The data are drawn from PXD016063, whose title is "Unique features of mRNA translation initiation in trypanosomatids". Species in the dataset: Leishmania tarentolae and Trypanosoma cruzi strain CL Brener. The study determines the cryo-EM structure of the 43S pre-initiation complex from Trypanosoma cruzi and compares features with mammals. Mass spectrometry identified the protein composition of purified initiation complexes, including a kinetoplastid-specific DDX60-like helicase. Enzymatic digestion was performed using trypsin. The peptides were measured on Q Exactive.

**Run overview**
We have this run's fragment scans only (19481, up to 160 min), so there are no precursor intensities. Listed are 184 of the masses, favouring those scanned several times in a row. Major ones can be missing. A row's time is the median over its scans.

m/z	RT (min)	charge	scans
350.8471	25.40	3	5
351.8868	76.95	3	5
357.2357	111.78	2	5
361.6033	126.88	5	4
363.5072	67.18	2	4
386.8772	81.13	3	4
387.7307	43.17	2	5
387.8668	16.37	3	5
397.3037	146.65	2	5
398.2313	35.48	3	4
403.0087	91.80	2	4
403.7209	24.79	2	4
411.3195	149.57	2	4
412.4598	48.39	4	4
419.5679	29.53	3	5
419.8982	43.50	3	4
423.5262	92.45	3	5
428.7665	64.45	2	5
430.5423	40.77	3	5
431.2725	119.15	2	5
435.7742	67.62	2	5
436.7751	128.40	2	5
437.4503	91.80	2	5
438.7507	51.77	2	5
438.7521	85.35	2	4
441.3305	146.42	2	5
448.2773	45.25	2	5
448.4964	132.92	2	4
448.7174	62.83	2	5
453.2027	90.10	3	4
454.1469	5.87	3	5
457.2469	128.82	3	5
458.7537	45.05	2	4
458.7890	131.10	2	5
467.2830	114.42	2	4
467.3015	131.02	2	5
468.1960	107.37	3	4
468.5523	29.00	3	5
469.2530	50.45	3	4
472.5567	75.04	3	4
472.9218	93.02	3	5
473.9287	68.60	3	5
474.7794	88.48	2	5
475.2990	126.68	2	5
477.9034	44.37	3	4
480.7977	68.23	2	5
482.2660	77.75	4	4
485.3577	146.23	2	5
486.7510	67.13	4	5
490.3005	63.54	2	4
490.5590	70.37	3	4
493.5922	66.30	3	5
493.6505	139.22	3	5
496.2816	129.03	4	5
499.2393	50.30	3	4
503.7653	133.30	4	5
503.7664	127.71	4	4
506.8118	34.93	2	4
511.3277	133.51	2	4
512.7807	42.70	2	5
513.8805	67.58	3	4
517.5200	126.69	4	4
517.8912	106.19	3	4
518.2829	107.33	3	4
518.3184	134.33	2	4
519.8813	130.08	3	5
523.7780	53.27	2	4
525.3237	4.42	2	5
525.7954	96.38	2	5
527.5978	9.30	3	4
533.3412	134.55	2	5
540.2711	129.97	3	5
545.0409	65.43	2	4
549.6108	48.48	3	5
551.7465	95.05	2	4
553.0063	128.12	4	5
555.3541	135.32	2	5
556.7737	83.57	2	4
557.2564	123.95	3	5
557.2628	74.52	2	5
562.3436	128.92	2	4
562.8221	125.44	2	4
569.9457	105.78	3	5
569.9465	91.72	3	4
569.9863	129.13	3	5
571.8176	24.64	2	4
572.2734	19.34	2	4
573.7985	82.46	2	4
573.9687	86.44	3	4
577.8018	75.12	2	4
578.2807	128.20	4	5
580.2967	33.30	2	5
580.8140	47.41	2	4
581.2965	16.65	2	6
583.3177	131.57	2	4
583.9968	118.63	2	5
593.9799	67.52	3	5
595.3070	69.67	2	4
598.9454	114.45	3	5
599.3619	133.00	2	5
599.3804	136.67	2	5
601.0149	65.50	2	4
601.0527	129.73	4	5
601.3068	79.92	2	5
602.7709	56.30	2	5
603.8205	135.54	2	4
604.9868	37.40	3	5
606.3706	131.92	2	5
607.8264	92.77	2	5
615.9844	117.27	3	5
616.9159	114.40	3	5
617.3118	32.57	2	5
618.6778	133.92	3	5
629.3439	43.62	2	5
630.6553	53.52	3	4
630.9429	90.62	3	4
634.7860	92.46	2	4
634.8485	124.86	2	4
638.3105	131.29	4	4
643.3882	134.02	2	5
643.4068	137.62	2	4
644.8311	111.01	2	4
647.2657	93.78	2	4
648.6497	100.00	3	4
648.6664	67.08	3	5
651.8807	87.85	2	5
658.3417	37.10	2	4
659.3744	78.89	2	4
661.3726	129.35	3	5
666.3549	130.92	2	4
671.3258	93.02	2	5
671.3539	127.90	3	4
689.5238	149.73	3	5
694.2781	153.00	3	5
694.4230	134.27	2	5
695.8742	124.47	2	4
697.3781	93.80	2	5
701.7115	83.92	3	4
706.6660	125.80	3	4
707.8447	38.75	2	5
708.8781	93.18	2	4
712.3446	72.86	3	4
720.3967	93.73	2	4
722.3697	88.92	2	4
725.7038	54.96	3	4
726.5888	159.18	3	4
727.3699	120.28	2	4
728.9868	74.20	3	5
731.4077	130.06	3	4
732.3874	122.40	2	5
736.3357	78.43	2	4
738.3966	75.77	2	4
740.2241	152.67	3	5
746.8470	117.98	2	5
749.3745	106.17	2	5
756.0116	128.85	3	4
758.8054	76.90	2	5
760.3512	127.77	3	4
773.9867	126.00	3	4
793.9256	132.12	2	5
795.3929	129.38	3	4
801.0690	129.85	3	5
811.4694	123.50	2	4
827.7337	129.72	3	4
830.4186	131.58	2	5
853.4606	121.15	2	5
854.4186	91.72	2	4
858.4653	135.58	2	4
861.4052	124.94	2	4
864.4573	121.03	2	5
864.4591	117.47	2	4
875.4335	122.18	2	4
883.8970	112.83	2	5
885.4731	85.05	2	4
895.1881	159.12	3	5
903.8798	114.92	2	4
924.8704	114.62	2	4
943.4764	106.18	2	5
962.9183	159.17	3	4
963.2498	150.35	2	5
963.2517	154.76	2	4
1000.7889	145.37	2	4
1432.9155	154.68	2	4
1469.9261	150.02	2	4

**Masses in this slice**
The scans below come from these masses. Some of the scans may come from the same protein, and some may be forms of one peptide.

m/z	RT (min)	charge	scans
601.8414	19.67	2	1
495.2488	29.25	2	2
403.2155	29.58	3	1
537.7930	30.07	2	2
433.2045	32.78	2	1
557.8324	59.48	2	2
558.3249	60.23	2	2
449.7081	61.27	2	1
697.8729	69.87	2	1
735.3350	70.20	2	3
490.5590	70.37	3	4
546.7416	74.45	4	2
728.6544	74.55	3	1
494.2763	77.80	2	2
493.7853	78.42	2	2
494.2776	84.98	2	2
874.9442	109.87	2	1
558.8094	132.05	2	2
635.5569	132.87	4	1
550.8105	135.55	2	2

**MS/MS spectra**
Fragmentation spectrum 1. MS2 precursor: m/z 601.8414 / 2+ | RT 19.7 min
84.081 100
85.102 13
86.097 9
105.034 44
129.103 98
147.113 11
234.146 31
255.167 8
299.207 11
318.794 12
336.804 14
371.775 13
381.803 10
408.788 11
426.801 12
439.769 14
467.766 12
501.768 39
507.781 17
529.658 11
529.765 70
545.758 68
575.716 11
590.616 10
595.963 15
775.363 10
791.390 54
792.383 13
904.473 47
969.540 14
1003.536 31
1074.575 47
Assignments:
84.081: Imm-K-NH3
86.097: Imm-L/I
129.103: y1-H2O
147.113: y1
234.146: y2
299.207: b3
791.390: y7
904.473: y8
969.540: b9
1003.536: y9
1074.575: y10
Assignment: KAVIVQNTDSK (0.99)
From: Ribosomal protein L27, putative (Tc00.1047053511545.20, Q4DMS9, Trypanosoma cruzi)

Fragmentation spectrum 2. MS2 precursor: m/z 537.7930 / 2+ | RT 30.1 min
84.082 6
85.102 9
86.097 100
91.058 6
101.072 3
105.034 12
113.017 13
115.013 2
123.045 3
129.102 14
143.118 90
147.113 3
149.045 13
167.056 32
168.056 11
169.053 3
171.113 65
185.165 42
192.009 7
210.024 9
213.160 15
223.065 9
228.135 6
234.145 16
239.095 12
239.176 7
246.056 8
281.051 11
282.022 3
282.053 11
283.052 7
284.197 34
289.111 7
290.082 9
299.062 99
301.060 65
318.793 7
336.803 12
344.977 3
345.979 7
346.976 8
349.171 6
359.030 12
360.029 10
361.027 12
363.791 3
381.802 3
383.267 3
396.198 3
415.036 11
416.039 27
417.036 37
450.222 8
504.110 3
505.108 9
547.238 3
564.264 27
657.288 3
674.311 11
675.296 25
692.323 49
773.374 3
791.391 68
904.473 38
Relative to scan 1, the neutral mass is about 128.10 Da lighter. Recurring here: scan 1's y1, y2, y7 and y8. Shifted by that mass: that scan's b3 to 171.113 (b2 here).
Assignments:
84.082: Imm-K-NH3
86.097: Imm-L/I
101.072: Imm-Q
129.102: y1-H2O
143.118: a2
147.113: y1
171.113: b2
185.165: internal VI-CO
213.160: internal VI
228.135: internal VQ
234.145: y2
284.197: b3
349.171: y3
383.267: b4
396.198: y7(2+)
450.222: y4
547.238: y5-NH3
564.264: y5
674.311: y6-H2O
675.296: y6-NH3
692.323: y6
773.374: y7-H2O
791.391: y7
904.473: y8
Assignment: AVIVQNTDSK (0.99)
From: Ribosomal protein L27, putative (Tc00.1047053511545.20, Q4DMS9, Trypanosoma cruzi)

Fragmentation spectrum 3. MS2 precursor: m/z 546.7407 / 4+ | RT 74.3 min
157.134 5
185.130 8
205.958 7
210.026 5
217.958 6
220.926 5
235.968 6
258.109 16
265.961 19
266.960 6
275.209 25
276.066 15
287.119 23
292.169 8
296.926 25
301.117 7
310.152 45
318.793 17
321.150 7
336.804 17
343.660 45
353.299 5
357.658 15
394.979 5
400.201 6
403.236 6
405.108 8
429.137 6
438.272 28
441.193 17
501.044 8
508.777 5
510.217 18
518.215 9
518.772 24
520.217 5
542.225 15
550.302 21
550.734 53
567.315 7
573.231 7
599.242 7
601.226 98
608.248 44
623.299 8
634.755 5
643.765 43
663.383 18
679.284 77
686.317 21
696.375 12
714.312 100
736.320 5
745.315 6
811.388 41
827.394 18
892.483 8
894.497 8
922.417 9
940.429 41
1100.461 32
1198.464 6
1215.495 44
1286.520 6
Assignments:
157.134: internal LA-CO
185.130: internal LA
258.109: internal AAD
275.209: y2
276.066: internal DC[Carbamidomethyl]
292.169: internal YK
301.117: b5(2+)
310.152: b3
357.658: b6(2+)
405.108: internal DC[Carbamidomethyl]E
429.137: internal HMC[Carbamidomethyl]
438.272: y3
441.193: b4
542.225: y8-NH3(2+)
550.734: y8(2+)
567.315: y4
573.231: a5
599.242: y9-H2O(2+)
601.226: b5
608.248: y9(2+)
634.755: y10-H2O(2+)
643.765: y10(2+)
679.284: y11(2+)
686.317: a6
714.312: b6
811.388: y6
827.394: b7
922.417: y7-H2O
940.429: y7
1100.461: y8
1198.464: y9-NH3
1215.495: y9
1286.520: y10
Assignment: TAHMC[Carbamidomethyl]LLAADC[Carbamidomethyl]EDEEYKK (0.99)
From: 40S ribosomal protein S12 (Tc00.1047053508551.20, Q4CQG0, Trypanosoma cruzi)

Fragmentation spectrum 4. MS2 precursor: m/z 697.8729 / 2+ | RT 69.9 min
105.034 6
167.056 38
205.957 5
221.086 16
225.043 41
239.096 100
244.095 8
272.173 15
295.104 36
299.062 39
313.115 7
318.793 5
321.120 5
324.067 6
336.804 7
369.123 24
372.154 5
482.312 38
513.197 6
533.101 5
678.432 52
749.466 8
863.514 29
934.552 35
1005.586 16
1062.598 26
Assignments:
244.095: b3-H2O
272.173: y2
372.154: b5-H2O
482.312: y4
678.432: y6
749.466: y7
863.514: y8
934.552: y9
1005.586: y10
Assignment: SSSAGAANAPVPLPR (0.99)
From: Uncharacterized protein (Tc00.1047053509857.60, Q4D2J3, Trypanosoma cruzi)

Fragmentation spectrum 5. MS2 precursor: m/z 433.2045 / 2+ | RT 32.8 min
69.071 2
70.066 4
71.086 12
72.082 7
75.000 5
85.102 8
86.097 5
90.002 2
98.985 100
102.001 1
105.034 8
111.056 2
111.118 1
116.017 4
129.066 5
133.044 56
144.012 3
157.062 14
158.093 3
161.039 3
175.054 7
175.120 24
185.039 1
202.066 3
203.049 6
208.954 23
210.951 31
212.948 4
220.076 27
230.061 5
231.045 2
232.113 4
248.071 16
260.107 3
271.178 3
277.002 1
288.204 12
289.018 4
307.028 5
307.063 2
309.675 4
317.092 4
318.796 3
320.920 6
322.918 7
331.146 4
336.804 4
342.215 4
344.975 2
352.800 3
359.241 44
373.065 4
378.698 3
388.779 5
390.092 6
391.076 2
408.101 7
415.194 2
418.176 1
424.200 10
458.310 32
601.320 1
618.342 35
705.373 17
Assignments:
72.082: Imm-V
86.097: Imm-L/I
133.044: a1
158.093: y1-NH3
175.120: y1
220.076: a2
230.061: b2-H2O
232.113: internal C[Carbamidomethyl]V-CO
248.071: b2
260.107: internal C[Carbamidomethyl]V
271.178: y2-NH3
288.204: y2
309.675: y5(2+)
331.146: internal C[Carbamidomethyl]VA
342.215: y3-NH3
359.241: y3
390.092: b3-H2O
408.101: b3
418.176: internal SC[Carbamidomethyl]VA
424.200: parent-H2O(2+)
458.310: y4
601.320: y5-NH3
618.342: y5
705.373: y6
Assignment: C[Carbamidomethyl]SC[Carbamidomethyl]VAIR (0.99)
From: 40S ribosomal protein S12 (Tc00.1047053508551.20, Q4CQG0, Trypanosoma cruzi)

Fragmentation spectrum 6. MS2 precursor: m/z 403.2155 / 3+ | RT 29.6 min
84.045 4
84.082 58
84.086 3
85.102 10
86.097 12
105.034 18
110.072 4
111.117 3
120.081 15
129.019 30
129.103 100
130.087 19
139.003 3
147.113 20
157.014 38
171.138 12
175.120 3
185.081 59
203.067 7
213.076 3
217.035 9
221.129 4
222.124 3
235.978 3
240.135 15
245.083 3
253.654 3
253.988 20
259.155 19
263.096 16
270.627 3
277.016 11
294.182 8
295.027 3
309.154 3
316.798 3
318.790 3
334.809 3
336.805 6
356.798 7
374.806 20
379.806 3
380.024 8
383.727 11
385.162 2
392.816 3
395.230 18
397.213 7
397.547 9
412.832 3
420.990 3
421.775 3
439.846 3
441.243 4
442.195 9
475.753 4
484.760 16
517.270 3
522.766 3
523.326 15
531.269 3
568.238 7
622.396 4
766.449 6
Assignments:
84.045: a1
84.082: Imm-K-NH3
120.081: Imm-F
129.103: y1-H2O
130.087: y1-NH3
147.113: y1
222.124: b2-H2O
240.135: b2
253.654: y4-NH3(2+)
294.182: y2
309.154: b3-H2O
383.727: y7(2+)
395.230: y3
397.213: parent-H2O(3+)
397.547: parent-H2O(3+) 13C
441.243: y8(2+)
442.195: b4
475.753: y9-H2O(2+)
484.760: y9(2+)
523.326: y4
531.269: b10(2+)
568.238: b6-H2O
622.396: y5
766.449: y7
Assignment: [Gln->pyro-Glu]-QKSDGSVKTFK (0.99)
From: 40S ribosomal protein S12 (Tc00.1047053508551.20, Q4CQG0, Trypanosoma cruzi)

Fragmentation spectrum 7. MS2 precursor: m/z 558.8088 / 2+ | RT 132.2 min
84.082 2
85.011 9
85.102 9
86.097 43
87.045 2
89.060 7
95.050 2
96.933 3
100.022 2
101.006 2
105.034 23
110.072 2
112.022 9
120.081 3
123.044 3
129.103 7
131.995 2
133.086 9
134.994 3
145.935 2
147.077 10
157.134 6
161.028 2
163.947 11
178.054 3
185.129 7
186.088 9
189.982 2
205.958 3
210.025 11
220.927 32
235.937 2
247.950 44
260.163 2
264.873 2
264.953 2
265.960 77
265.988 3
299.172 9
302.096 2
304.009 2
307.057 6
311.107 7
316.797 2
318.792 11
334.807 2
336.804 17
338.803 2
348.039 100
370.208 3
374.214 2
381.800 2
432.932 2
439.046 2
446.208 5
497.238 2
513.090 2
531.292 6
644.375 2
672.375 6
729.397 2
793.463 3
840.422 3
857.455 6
Assignments:
86.097: Imm-L/I
147.077: y2
157.134: a2
185.129: b2
260.163: y3
299.172: b3
370.208: y4-H2O
446.208: b4
672.375: b6
729.397: b7
793.463: b8-CH4SO
840.422: b8-NH3
857.455: b8
Assignment: ALNM[Oxidation]LLGQLAG (0.99)
From: 40S ribosomal protein S12 (Tc00.1047053508551.20, Q4CQG0, Trypanosoma cruzi)

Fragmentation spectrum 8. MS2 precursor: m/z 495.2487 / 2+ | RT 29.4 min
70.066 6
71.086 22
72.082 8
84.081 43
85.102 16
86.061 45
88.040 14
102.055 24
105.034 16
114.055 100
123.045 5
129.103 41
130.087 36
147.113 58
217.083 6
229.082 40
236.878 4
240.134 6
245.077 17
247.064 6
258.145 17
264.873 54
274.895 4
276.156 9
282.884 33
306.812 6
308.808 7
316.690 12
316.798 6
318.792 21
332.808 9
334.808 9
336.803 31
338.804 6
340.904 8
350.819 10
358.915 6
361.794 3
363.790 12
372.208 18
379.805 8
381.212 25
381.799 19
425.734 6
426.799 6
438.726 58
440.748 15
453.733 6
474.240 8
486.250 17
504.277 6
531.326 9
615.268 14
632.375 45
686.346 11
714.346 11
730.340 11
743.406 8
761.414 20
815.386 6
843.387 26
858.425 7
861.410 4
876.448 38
Assignments:
72.082: Imm-V
84.081: Imm-K-NH3
86.061: a1
88.040: Imm-D
102.055: Imm-E
114.055: b1
129.103: y1-H2O
130.087: y1-NH3
147.113: y1
217.083: internal DE-CO
229.082: b2
245.077: internal DE
258.145: y2-H2O
276.156: y2
316.690: y5(2+)
372.208: y6-H2O(2+)
381.212: y6(2+)
438.726: y7(2+)
531.326: y4
632.375: y5
686.346: a6
714.346: b6
743.406: y6-H2O
761.414: y6
815.386: a7
843.387: b7
876.448: y7
Assignment: [Acetyl]-ADETRVEK (0.99)
From: 40S ribosomal protein S12 (Tc00.1047053508551.20, Q4CQG0, Trypanosoma cruzi)

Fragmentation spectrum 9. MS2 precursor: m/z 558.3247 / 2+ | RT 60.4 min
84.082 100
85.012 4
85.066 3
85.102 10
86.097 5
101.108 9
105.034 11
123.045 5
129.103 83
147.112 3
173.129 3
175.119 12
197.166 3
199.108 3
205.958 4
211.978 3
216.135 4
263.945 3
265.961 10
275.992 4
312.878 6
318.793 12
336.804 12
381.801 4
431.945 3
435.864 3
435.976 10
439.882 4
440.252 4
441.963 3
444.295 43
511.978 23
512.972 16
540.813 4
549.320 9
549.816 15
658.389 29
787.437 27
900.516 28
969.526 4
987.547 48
Assignments:
84.082: Imm-K-NH3
86.097: Imm-L/I
101.108: a1
175.119: y1
199.108: b2-NH3
216.135: b2
440.252: b4-H2O
444.295: y4
549.320: parent-H2O(2+)
549.816: parent-NH3(2+)
658.389: y6
787.437: y7
900.516: y8
987.547: y9
Assignment: KSLEVN[Deamidated]GLVR (0.99)
From: 40S ribosomal protein S12 (Tc00.1047053508551.20, Q4CQG0, Trypanosoma cruzi)

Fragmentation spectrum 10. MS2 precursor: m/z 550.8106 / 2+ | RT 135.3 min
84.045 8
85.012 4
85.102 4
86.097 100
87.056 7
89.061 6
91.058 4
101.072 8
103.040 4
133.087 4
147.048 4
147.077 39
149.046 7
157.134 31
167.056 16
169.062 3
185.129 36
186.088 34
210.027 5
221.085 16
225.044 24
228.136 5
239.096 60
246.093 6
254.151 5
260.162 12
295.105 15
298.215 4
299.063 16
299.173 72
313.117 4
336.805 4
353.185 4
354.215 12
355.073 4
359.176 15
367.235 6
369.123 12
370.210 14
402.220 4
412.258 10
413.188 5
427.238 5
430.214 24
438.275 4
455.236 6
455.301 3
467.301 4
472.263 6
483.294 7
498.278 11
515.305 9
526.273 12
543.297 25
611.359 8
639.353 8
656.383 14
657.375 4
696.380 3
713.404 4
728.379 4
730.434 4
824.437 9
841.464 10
Against scan 7, this peptide measures about 16.00 Da lighter. Recurring here: that scan's b2, b3, y2 and y3. Moved by the same mass: that scan's b4 to 430.214, b6 to 656.383, b7 to 713.404, b8 to 841.464.
Assignments:
84.045: Imm-Q-NH3
86.097: Imm-L/I
87.056: Imm-N
101.072: Imm-Q
147.077: y2
157.134: a2
185.129: b2
186.088: internal GQ
228.136: internal LN
246.093: internal NM
260.162: y3
299.173: b3
359.176: internal LNM
370.210: y4-H2O
402.220: a4
412.258: internal LLGQ
413.188: b4-NH3
430.214: b4
472.263: internal LNML
515.305: a5
526.273: b5-NH3
543.297: b5
639.353: b6-NH3
656.383: b6
696.380: b7-NH3
713.404: b7
824.437: b8-NH3
841.464: b8
Assignment: ALNMLLGQLAG (0.99)
From: 40S ribosomal protein S12 (Tc00.1047053508551.20, Q4CQG0, Trypanosoma cruzi)

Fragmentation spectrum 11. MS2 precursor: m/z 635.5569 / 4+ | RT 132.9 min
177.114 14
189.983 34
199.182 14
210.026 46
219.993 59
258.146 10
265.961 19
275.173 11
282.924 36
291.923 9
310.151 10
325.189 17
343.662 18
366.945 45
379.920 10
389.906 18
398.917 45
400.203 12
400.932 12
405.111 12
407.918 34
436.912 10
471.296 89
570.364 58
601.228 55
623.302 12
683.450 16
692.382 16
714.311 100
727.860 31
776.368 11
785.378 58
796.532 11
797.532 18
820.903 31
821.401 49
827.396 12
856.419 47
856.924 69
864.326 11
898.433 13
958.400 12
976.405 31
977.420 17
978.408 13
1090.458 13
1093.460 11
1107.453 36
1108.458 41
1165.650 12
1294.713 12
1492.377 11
Assignments:
310.151: b3
405.111: internal DC[Carbamidomethyl]E
601.228: b5
714.311: b6
727.860: y11(2+)
776.368: y12-H2O(2+)
785.378: y12(2+)
820.903: y13(2+)
821.401: y13(2+) 13C
827.396: b7
856.419: y14(2+)
856.924: y14(2+) 13C
898.433: b8
1165.650: y9
1294.713: y10
Assignment: TAHMC[Carbamidomethyl]LLAADC[Carbamidomethyl]EDEEYKKLIK selected as M+1 (0.90)
From: 40S ribosomal protein S12 (Tc00.1047053508551.20, Q4CQG0, Trypanosoma cruzi)

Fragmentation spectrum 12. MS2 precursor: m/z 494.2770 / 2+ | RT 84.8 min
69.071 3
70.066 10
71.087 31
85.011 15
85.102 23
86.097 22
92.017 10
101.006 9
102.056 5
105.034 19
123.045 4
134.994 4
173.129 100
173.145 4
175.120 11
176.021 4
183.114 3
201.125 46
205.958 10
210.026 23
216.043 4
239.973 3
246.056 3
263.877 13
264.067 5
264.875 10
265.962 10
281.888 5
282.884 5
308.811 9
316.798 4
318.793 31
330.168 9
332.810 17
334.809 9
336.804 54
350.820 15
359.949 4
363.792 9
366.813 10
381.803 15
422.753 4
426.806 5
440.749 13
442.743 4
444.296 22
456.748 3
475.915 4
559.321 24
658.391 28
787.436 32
Compared with scan 9, the neutral mass is about 128.10 Da lighter. The peaks in common include scan 9's y1, y4, y6 and y7.
Assignments:
86.097: Imm-L/I
102.056: Imm-E
173.129: a2
175.120: y1
183.114: b2-H2O
201.125: b2
330.168: b3
444.296: y4
559.321: y5
658.391: y6
787.436: y7
Assignment: SLEVN[Deamidated]GLVR (0.99)
From: 40S ribosomal protein S12 (Tc00.1047053508551.20, Q4CQG0, Trypanosoma cruzi)

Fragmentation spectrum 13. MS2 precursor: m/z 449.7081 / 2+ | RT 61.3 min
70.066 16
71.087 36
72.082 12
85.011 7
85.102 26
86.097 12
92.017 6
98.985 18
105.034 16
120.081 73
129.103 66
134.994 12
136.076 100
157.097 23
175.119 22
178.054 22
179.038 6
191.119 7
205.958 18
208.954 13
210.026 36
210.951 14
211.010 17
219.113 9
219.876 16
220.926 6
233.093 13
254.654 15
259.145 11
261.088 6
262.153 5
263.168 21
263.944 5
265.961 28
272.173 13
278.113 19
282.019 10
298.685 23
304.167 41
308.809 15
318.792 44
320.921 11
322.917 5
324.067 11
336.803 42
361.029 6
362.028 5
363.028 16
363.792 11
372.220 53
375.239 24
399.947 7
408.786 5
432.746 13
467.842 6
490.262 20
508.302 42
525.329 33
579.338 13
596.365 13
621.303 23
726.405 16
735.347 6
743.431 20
Assignments:
86.097: Imm-L/I
136.076: Imm-Y
175.119: y1
261.088: b2-NH3
262.153: y2
278.113: b2
375.239: y3
490.262: y4
621.303: y5
735.347: y6
Assignment: YNMDLSR (0.99)
From: Ribosomal protein L27, putative (Tc00.1047053511545.20, Q4DMS9, Trypanosoma cruzi)

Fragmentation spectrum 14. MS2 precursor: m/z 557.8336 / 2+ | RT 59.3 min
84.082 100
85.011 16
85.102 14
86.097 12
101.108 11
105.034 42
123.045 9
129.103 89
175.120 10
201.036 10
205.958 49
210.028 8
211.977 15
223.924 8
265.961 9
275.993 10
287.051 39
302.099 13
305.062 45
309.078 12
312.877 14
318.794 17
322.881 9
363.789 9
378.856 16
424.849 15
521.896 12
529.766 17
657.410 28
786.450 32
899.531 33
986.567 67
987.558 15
Compared with scan 9, the neutral mass is about 0.98 Da lighter. Recurring here: that scan's y1. Moved by the same mass: that scan's y6 to 657.410, y7 to 786.450, y8 to 899.531, y9 to 986.567.
Assignments:
84.082: Imm-K-NH3
86.097: Imm-L/I
101.108: a1
175.120: y1
657.410: y6
786.450: y7
899.531: y8
986.567: y9
Assignment: KSLEVNGLVR (0.95)
From: 40S ribosomal protein S12 (Tc00.1047053508551.20, Q4CQG0, Trypanosoma cruzi)

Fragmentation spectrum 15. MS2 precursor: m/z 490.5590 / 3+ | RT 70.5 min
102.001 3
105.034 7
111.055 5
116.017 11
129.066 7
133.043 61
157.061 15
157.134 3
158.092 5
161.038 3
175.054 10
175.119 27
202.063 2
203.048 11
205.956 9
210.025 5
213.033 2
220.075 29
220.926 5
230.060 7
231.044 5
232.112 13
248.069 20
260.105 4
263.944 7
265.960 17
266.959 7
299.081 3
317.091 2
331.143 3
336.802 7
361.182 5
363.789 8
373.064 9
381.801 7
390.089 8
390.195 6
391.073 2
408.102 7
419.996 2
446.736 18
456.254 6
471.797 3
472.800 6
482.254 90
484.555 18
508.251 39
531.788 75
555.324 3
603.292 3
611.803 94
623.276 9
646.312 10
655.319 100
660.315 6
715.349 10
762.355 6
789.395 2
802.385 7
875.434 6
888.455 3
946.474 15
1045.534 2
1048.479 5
Compared with scan 5, this peptide measures about 604.26 Da heavier. Shared peaks include scan 5's b2, b3 and y1. Moved by the same mass, divided by the ion's charge: scan 5's y5(2+) to 611.803 (y10(2+) here).
Assignments:
133.043: a1
158.092: y1-NH3
175.119: y1
220.075: a2
230.060: b2-H2O
232.112: internal C[Carbamidomethyl]V-CO
248.069: b2
260.105: internal C[Carbamidomethyl]V
331.143: internal C[Carbamidomethyl]VA
361.182: y3
390.089: b3-H2O
390.195: y6(2+)
408.102: b3
446.736: y7(2+)
456.254: internal AIRD
482.254: y8(2+)
484.555: parent-H2O(3+)
508.251: y4
531.788: y9(2+)
603.292: y10-NH3(2+)
611.803: y10(2+)
623.276: y5
646.312: y11-H2O(2+)
655.319: y11(2+)
762.355: y6-NH3
875.434: y7-NH3
946.474: y8-NH3
1045.534: y9-NH3
Assignment: C[Carbamidomethyl]SC[Carbamidomethyl]VAIRDFGER (0.99)
From: 40S ribosomal protein S12 (Tc00.1047053508551.20, Q4CQG0, Trypanosoma cruzi)

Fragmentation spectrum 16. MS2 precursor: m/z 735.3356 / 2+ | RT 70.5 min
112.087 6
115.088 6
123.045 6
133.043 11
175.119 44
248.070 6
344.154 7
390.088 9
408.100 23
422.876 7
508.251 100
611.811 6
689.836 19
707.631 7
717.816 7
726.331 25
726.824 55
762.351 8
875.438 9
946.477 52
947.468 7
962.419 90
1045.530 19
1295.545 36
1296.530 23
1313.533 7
The same neutral mass as scan 15, in a different charge state and at about the same time. Shared peaks include that scan's b2, b3, y1 and y4.
Assignments:
112.087: Imm-R-NH3
133.043: a1
175.119: y1
248.070: b2
344.154: y3-NH3
390.088: b3-H2O
408.100: b3
508.251: y4
726.331: parent-H2O(2+)
726.824: parent-NH3(2+)
762.351: y6-NH3
875.438: y7-NH3
946.477: y8-NH3
962.419: b8
1295.545: b11
Assignment: C[Carbamidomethyl]SC[Carbamidomethyl]VAIRDFGER (0.90)
From: 40S ribosomal protein S12 (Tc00.1047053508551.20, Q4CQG0, Trypanosoma cruzi)

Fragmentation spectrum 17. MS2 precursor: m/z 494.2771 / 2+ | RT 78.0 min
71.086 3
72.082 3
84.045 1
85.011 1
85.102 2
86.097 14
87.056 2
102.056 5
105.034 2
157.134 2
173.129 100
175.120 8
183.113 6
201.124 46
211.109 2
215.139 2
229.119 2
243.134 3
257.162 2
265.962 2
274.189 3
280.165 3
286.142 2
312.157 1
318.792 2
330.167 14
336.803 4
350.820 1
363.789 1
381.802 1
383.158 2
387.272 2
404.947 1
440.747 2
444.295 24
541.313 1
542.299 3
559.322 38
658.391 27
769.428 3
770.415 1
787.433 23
The same precursor as scan 12, but 7 min earlier. The peaks in common include scan 12's b2, b3, y1, y4, y5, y6 and y7.
Assignments:
72.082: Imm-V
84.045: Imm-E-H2O
86.097: Imm-L/I
102.056: Imm-E
173.129: a2
175.120: y1
183.113: b2-H2O
201.124: b2
211.109: internal EV-H2O
215.139: internal LE-CO
229.119: internal EV
243.134: internal LE
257.162: y2-NH3
274.189: y2
280.165: y5(2+)
286.142: internal N[Deamidated]GL
312.157: b3-H2O
330.167: b3
387.272: y3
444.295: y4
542.299: y5-NH3
559.322: y5
658.391: y6
769.428: y7-H2O
770.415: y7-NH3
787.433: y7
Assignment: SLEVN[Deamidated]GLVR (0.99)
From: 40S ribosomal protein S12 (Tc00.1047053508551.20, Q4CQG0, Trypanosoma cruzi)

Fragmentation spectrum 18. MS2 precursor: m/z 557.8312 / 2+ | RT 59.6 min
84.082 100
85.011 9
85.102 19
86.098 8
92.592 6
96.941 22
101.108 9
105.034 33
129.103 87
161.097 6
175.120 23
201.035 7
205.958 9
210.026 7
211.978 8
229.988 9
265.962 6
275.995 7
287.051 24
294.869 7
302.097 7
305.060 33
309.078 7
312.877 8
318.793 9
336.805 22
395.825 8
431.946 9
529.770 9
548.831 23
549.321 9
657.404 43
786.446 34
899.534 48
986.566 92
The same precursor as scan 14 and at about the same time. Recurring here: scan 14's y1, y6, y7, y8 and y9.
Assignments:
84.082: Imm-K-NH3
86.098: Imm-L/I
101.108: a1
175.120: y1
548.831: parent-H2O(2+)
549.321: parent-NH3(2+)
657.404: y6
786.446: y7
899.534: y8
986.566: y9
Assignment: KSLEVNGLVR (0.95)
From: 40S ribosomal protein S12 (Tc00.1047053508551.20, Q4CQG0, Trypanosoma cruzi)

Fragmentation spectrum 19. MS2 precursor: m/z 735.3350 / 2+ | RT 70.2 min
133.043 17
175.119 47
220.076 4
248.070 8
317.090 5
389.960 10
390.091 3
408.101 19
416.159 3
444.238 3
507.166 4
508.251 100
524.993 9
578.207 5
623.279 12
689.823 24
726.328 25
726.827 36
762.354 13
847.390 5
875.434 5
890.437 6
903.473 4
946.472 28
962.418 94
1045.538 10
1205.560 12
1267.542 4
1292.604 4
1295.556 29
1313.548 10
Same neutral mass as scan 15, at another charge and at about the same time. The peaks in common include that scan's b2, b3, y1, y4 and y5.
Assignments:
133.043: a1
175.119: y1
220.076: a2
248.070: b2
390.091: b3-H2O
408.101: b3
507.166: b4
508.251: y4
578.207: b5
623.279: y5
726.328: parent-H2O(2+)
726.827: parent-NH3(2+)
762.354: y6-NH3
847.390: b7
875.434: y7-NH3
946.472: y8-NH3
962.418: b8
1045.538: y9-NH3
1292.604: y11-NH3
1295.556: b11
Assignment: C[Carbamidomethyl]SC[Carbamidomethyl]VAIRDFGER (0.99)
From: 40S ribosomal protein S12 (Tc00.1047053508551.20, Q4CQG0, Trypanosoma cruzi)

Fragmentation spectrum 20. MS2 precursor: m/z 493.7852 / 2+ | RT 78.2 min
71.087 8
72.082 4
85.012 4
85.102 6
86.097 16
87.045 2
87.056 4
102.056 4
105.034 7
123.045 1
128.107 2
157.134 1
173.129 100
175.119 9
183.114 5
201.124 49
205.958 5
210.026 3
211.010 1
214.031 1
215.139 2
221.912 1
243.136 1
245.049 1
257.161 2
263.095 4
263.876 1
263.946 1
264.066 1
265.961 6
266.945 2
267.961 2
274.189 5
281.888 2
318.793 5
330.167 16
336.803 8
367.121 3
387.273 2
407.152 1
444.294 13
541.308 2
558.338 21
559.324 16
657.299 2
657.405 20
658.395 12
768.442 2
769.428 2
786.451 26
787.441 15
Compared with scan 12, this peptide measures about 0.98 Da lighter. Recurring here: that scan's b2, b3, y1 and y4. Moved by the same mass: scan 12's y5 to 558.338, y6 to 657.405, y7 to 786.451.
Assignments:
72.082: Imm-V
86.097: Imm-L/I
87.056: Imm-N
102.056: Imm-E
173.129: a2
175.119: y1
183.114: b2-H2O
201.124: b2
215.139: internal LE-CO
243.136: internal LE
257.161: y2-NH3
274.189: y2
330.167: b3
387.273: y3
444.294: y4
541.308: y5-NH3
558.338: y5
657.405: y6
768.442: y7-H2O
769.428: y7-NH3
786.451: y7
Assignment: SLEVNGLVR (0.99)
From: 40S ribosomal protein S12 (Tc00.1047053508551.20, Q4CQG0, Trypanosoma cruzi)

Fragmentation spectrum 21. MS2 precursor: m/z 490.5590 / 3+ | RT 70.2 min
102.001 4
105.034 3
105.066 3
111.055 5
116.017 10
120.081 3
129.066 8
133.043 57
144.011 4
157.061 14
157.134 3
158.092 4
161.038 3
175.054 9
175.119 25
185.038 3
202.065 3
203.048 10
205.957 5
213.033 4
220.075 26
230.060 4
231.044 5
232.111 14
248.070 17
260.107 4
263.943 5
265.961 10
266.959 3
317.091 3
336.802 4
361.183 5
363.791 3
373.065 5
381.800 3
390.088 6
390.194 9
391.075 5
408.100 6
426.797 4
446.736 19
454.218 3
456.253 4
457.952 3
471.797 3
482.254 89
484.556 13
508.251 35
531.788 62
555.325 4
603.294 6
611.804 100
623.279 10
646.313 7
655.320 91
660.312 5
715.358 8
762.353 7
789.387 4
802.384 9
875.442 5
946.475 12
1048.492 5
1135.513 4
The same precursor as scan 15 and at about the same time. The peaks in common include scan 15's y4, y5, y6(2+), y7(2+), y8(2+), y9(2+), y10(2+) and y11(2+).
Assignments:
120.081: Imm-F
133.043: a1
158.092: y1-NH3
175.119: y1
220.075: a2
230.060: b2-H2O
232.111: internal C[Carbamidomethyl]V-CO
248.070: b2
260.107: internal C[Carbamidomethyl]V
361.183: y3
390.088: b3-H2O
390.194: y6(2+)
408.100: b3
446.736: y7(2+)
456.253: internal AIRD
482.254: y8(2+)
484.556: parent-H2O(3+)
508.251: y4
531.788: y9(2+)
603.294: y10-NH3(2+)
611.804: y10(2+)
623.279: y5
646.313: y11-H2O(2+)
655.320: y11(2+)
762.353: y6-NH3
875.442: y7-NH3
946.475: y8-NH3
Assignment: C[Carbamidomethyl]SC[Carbamidomethyl]VAIRDFGER (0.99)
From: 40S ribosomal protein S12 (Tc00.1047053508551.20, Q4CQG0, Trypanosoma cruzi)

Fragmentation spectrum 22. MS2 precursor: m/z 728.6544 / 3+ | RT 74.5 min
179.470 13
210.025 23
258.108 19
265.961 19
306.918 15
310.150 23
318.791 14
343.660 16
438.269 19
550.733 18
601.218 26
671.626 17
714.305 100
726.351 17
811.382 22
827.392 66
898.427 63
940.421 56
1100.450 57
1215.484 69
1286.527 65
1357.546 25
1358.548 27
The same neutral mass as scan 3, at another charge and at about the same time. The peaks in common include scan 3's b7, y3, y6, y7, y8, y8(2+), y9 and y10.
Assignments:
258.108: internal AAD
310.150: b3
438.269: y3
550.733: y8(2+)
601.218: b5
714.305: b6
811.382: y6
827.392: b7
898.427: b8
940.421: y7
1100.450: y8
1215.484: y9
1286.527: y10
1357.546: y11
1358.548: y11 13C
Assignment: TAHMC[Carbamidomethyl]LLAADC[Carbamidomethyl]EDEEYKK (0.99)
From: 40S ribosomal protein S12 (Tc00.1047053508551.20, Q4CQG0, Trypanosoma cruzi)

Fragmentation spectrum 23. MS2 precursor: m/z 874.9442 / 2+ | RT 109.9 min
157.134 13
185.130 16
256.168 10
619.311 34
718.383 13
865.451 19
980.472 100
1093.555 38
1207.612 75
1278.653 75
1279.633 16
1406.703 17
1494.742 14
Assignments:
157.134: a2
185.130: b2
256.168: b3
619.311: y5
718.383: y6
865.451: y7
980.472: y8
1093.555: y9
1207.612: y10
1278.653: y11
1406.703: y12
Assignment: ALASQANIDFVEVESR (0.99)
From: 40S ribosomal protein S12 (Tc00.1047053508551.20, Q4CQG0, Trypanosoma cruzi)

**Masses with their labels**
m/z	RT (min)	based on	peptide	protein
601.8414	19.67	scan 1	KAVIVQNTDSK	Ribosomal protein L27, putative (Q4DMS9)
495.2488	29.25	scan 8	[Acetyl]-ADETRVEK	40S ribosomal protein S12 (Q4CQG0)
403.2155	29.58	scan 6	[Gln->pyro-Glu]-QKSDGSVKTFK	40S ribosomal protein S12 (Q4CQG0)
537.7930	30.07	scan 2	AVIVQNTDSK	Ribosomal protein L27, putative (Q4DMS9)
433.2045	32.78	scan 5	C[Carbamidomethyl]SC[Carbamidomethyl]VAIR	40S ribosomal protein S12 (Q4CQG0)
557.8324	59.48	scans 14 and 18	KSLEVNGLVR	40S ribosomal protein S12 (Q4CQG0)
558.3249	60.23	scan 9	KSLEVN[Deamidated]GLVR	40S ribosomal protein S12 (Q4CQG0)
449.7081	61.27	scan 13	YNMDLSR	Ribosomal protein L27, putative (Q4DMS9)
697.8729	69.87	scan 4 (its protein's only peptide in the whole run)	SSSAGAANAPVPLPR	Uncharacterized protein (Q4D2J3) (rests on one peptide)
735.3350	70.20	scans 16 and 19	C[Carbamidomethyl]SC[Carbamidomethyl]VAIRDFGER	40S ribosomal protein S12 (Q4CQG0)
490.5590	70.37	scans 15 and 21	C[Carbamidomethyl]SC[Carbamidomethyl]VAIRDFGER	40S ribosomal protein S12 (Q4CQG0)
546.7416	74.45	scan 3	TAHMC[Carbamidomethyl]LLAADC[Carbamidomethyl]EDEEYKK	40S ribosomal protein S12 (Q4CQG0)
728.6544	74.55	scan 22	TAHMC[Carbamidomethyl]LLAADC[Carbamidomethyl]EDEEYKK	40S ribosomal protein S12 (Q4CQG0)
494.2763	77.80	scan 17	SLEVN[Deamidated]GLVR	40S ribosomal protein S12 (Q4CQG0)
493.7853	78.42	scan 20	SLEVNGLVR	40S ribosomal protein S12 (Q4CQG0)
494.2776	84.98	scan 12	SLEVN[Deamidated]GLVR	40S ribosomal protein S12 (Q4CQG0)
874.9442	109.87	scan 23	ALASQANIDFVEVESR	40S ribosomal protein S12 (Q4CQG0)
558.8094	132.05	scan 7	ALNM[Oxidation]LLGQLAG	40S ribosomal protein S12 (Q4CQG0)
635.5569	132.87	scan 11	TAHMC[Carbamidomethyl]LLAADC[Carbamidomethyl]EDEEYKKLIK selected as M+1	40S ribosomal protein S12 (Q4CQG0)
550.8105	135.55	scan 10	ALNMLLGQLAG	40S ribosomal protein S12 (Q4CQG0)

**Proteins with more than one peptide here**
- Scans 1, 2 and 13: 3 peptides of Ribosomal protein L27, putative (Tc00.1047053511545.20, Q4DMS9, Trypanosoma cruzi). These scans cover residues 39-49 and 102-108 of its 151 residues.
- Scans 3, 5, 6, 7, 8, 9, 10, 11, 12, 14, 15, 16, 17, 18, 19, 20, 21, 22 and 23: 10 peptides of 40S ribosomal protein S12 (Tc00.1047053508551.20, Q4CQG0, Trypanosoma cruzi). These scans cover residues 2-9, 37-46, 59-95, 107-129 and 132-142 of its 142 residues.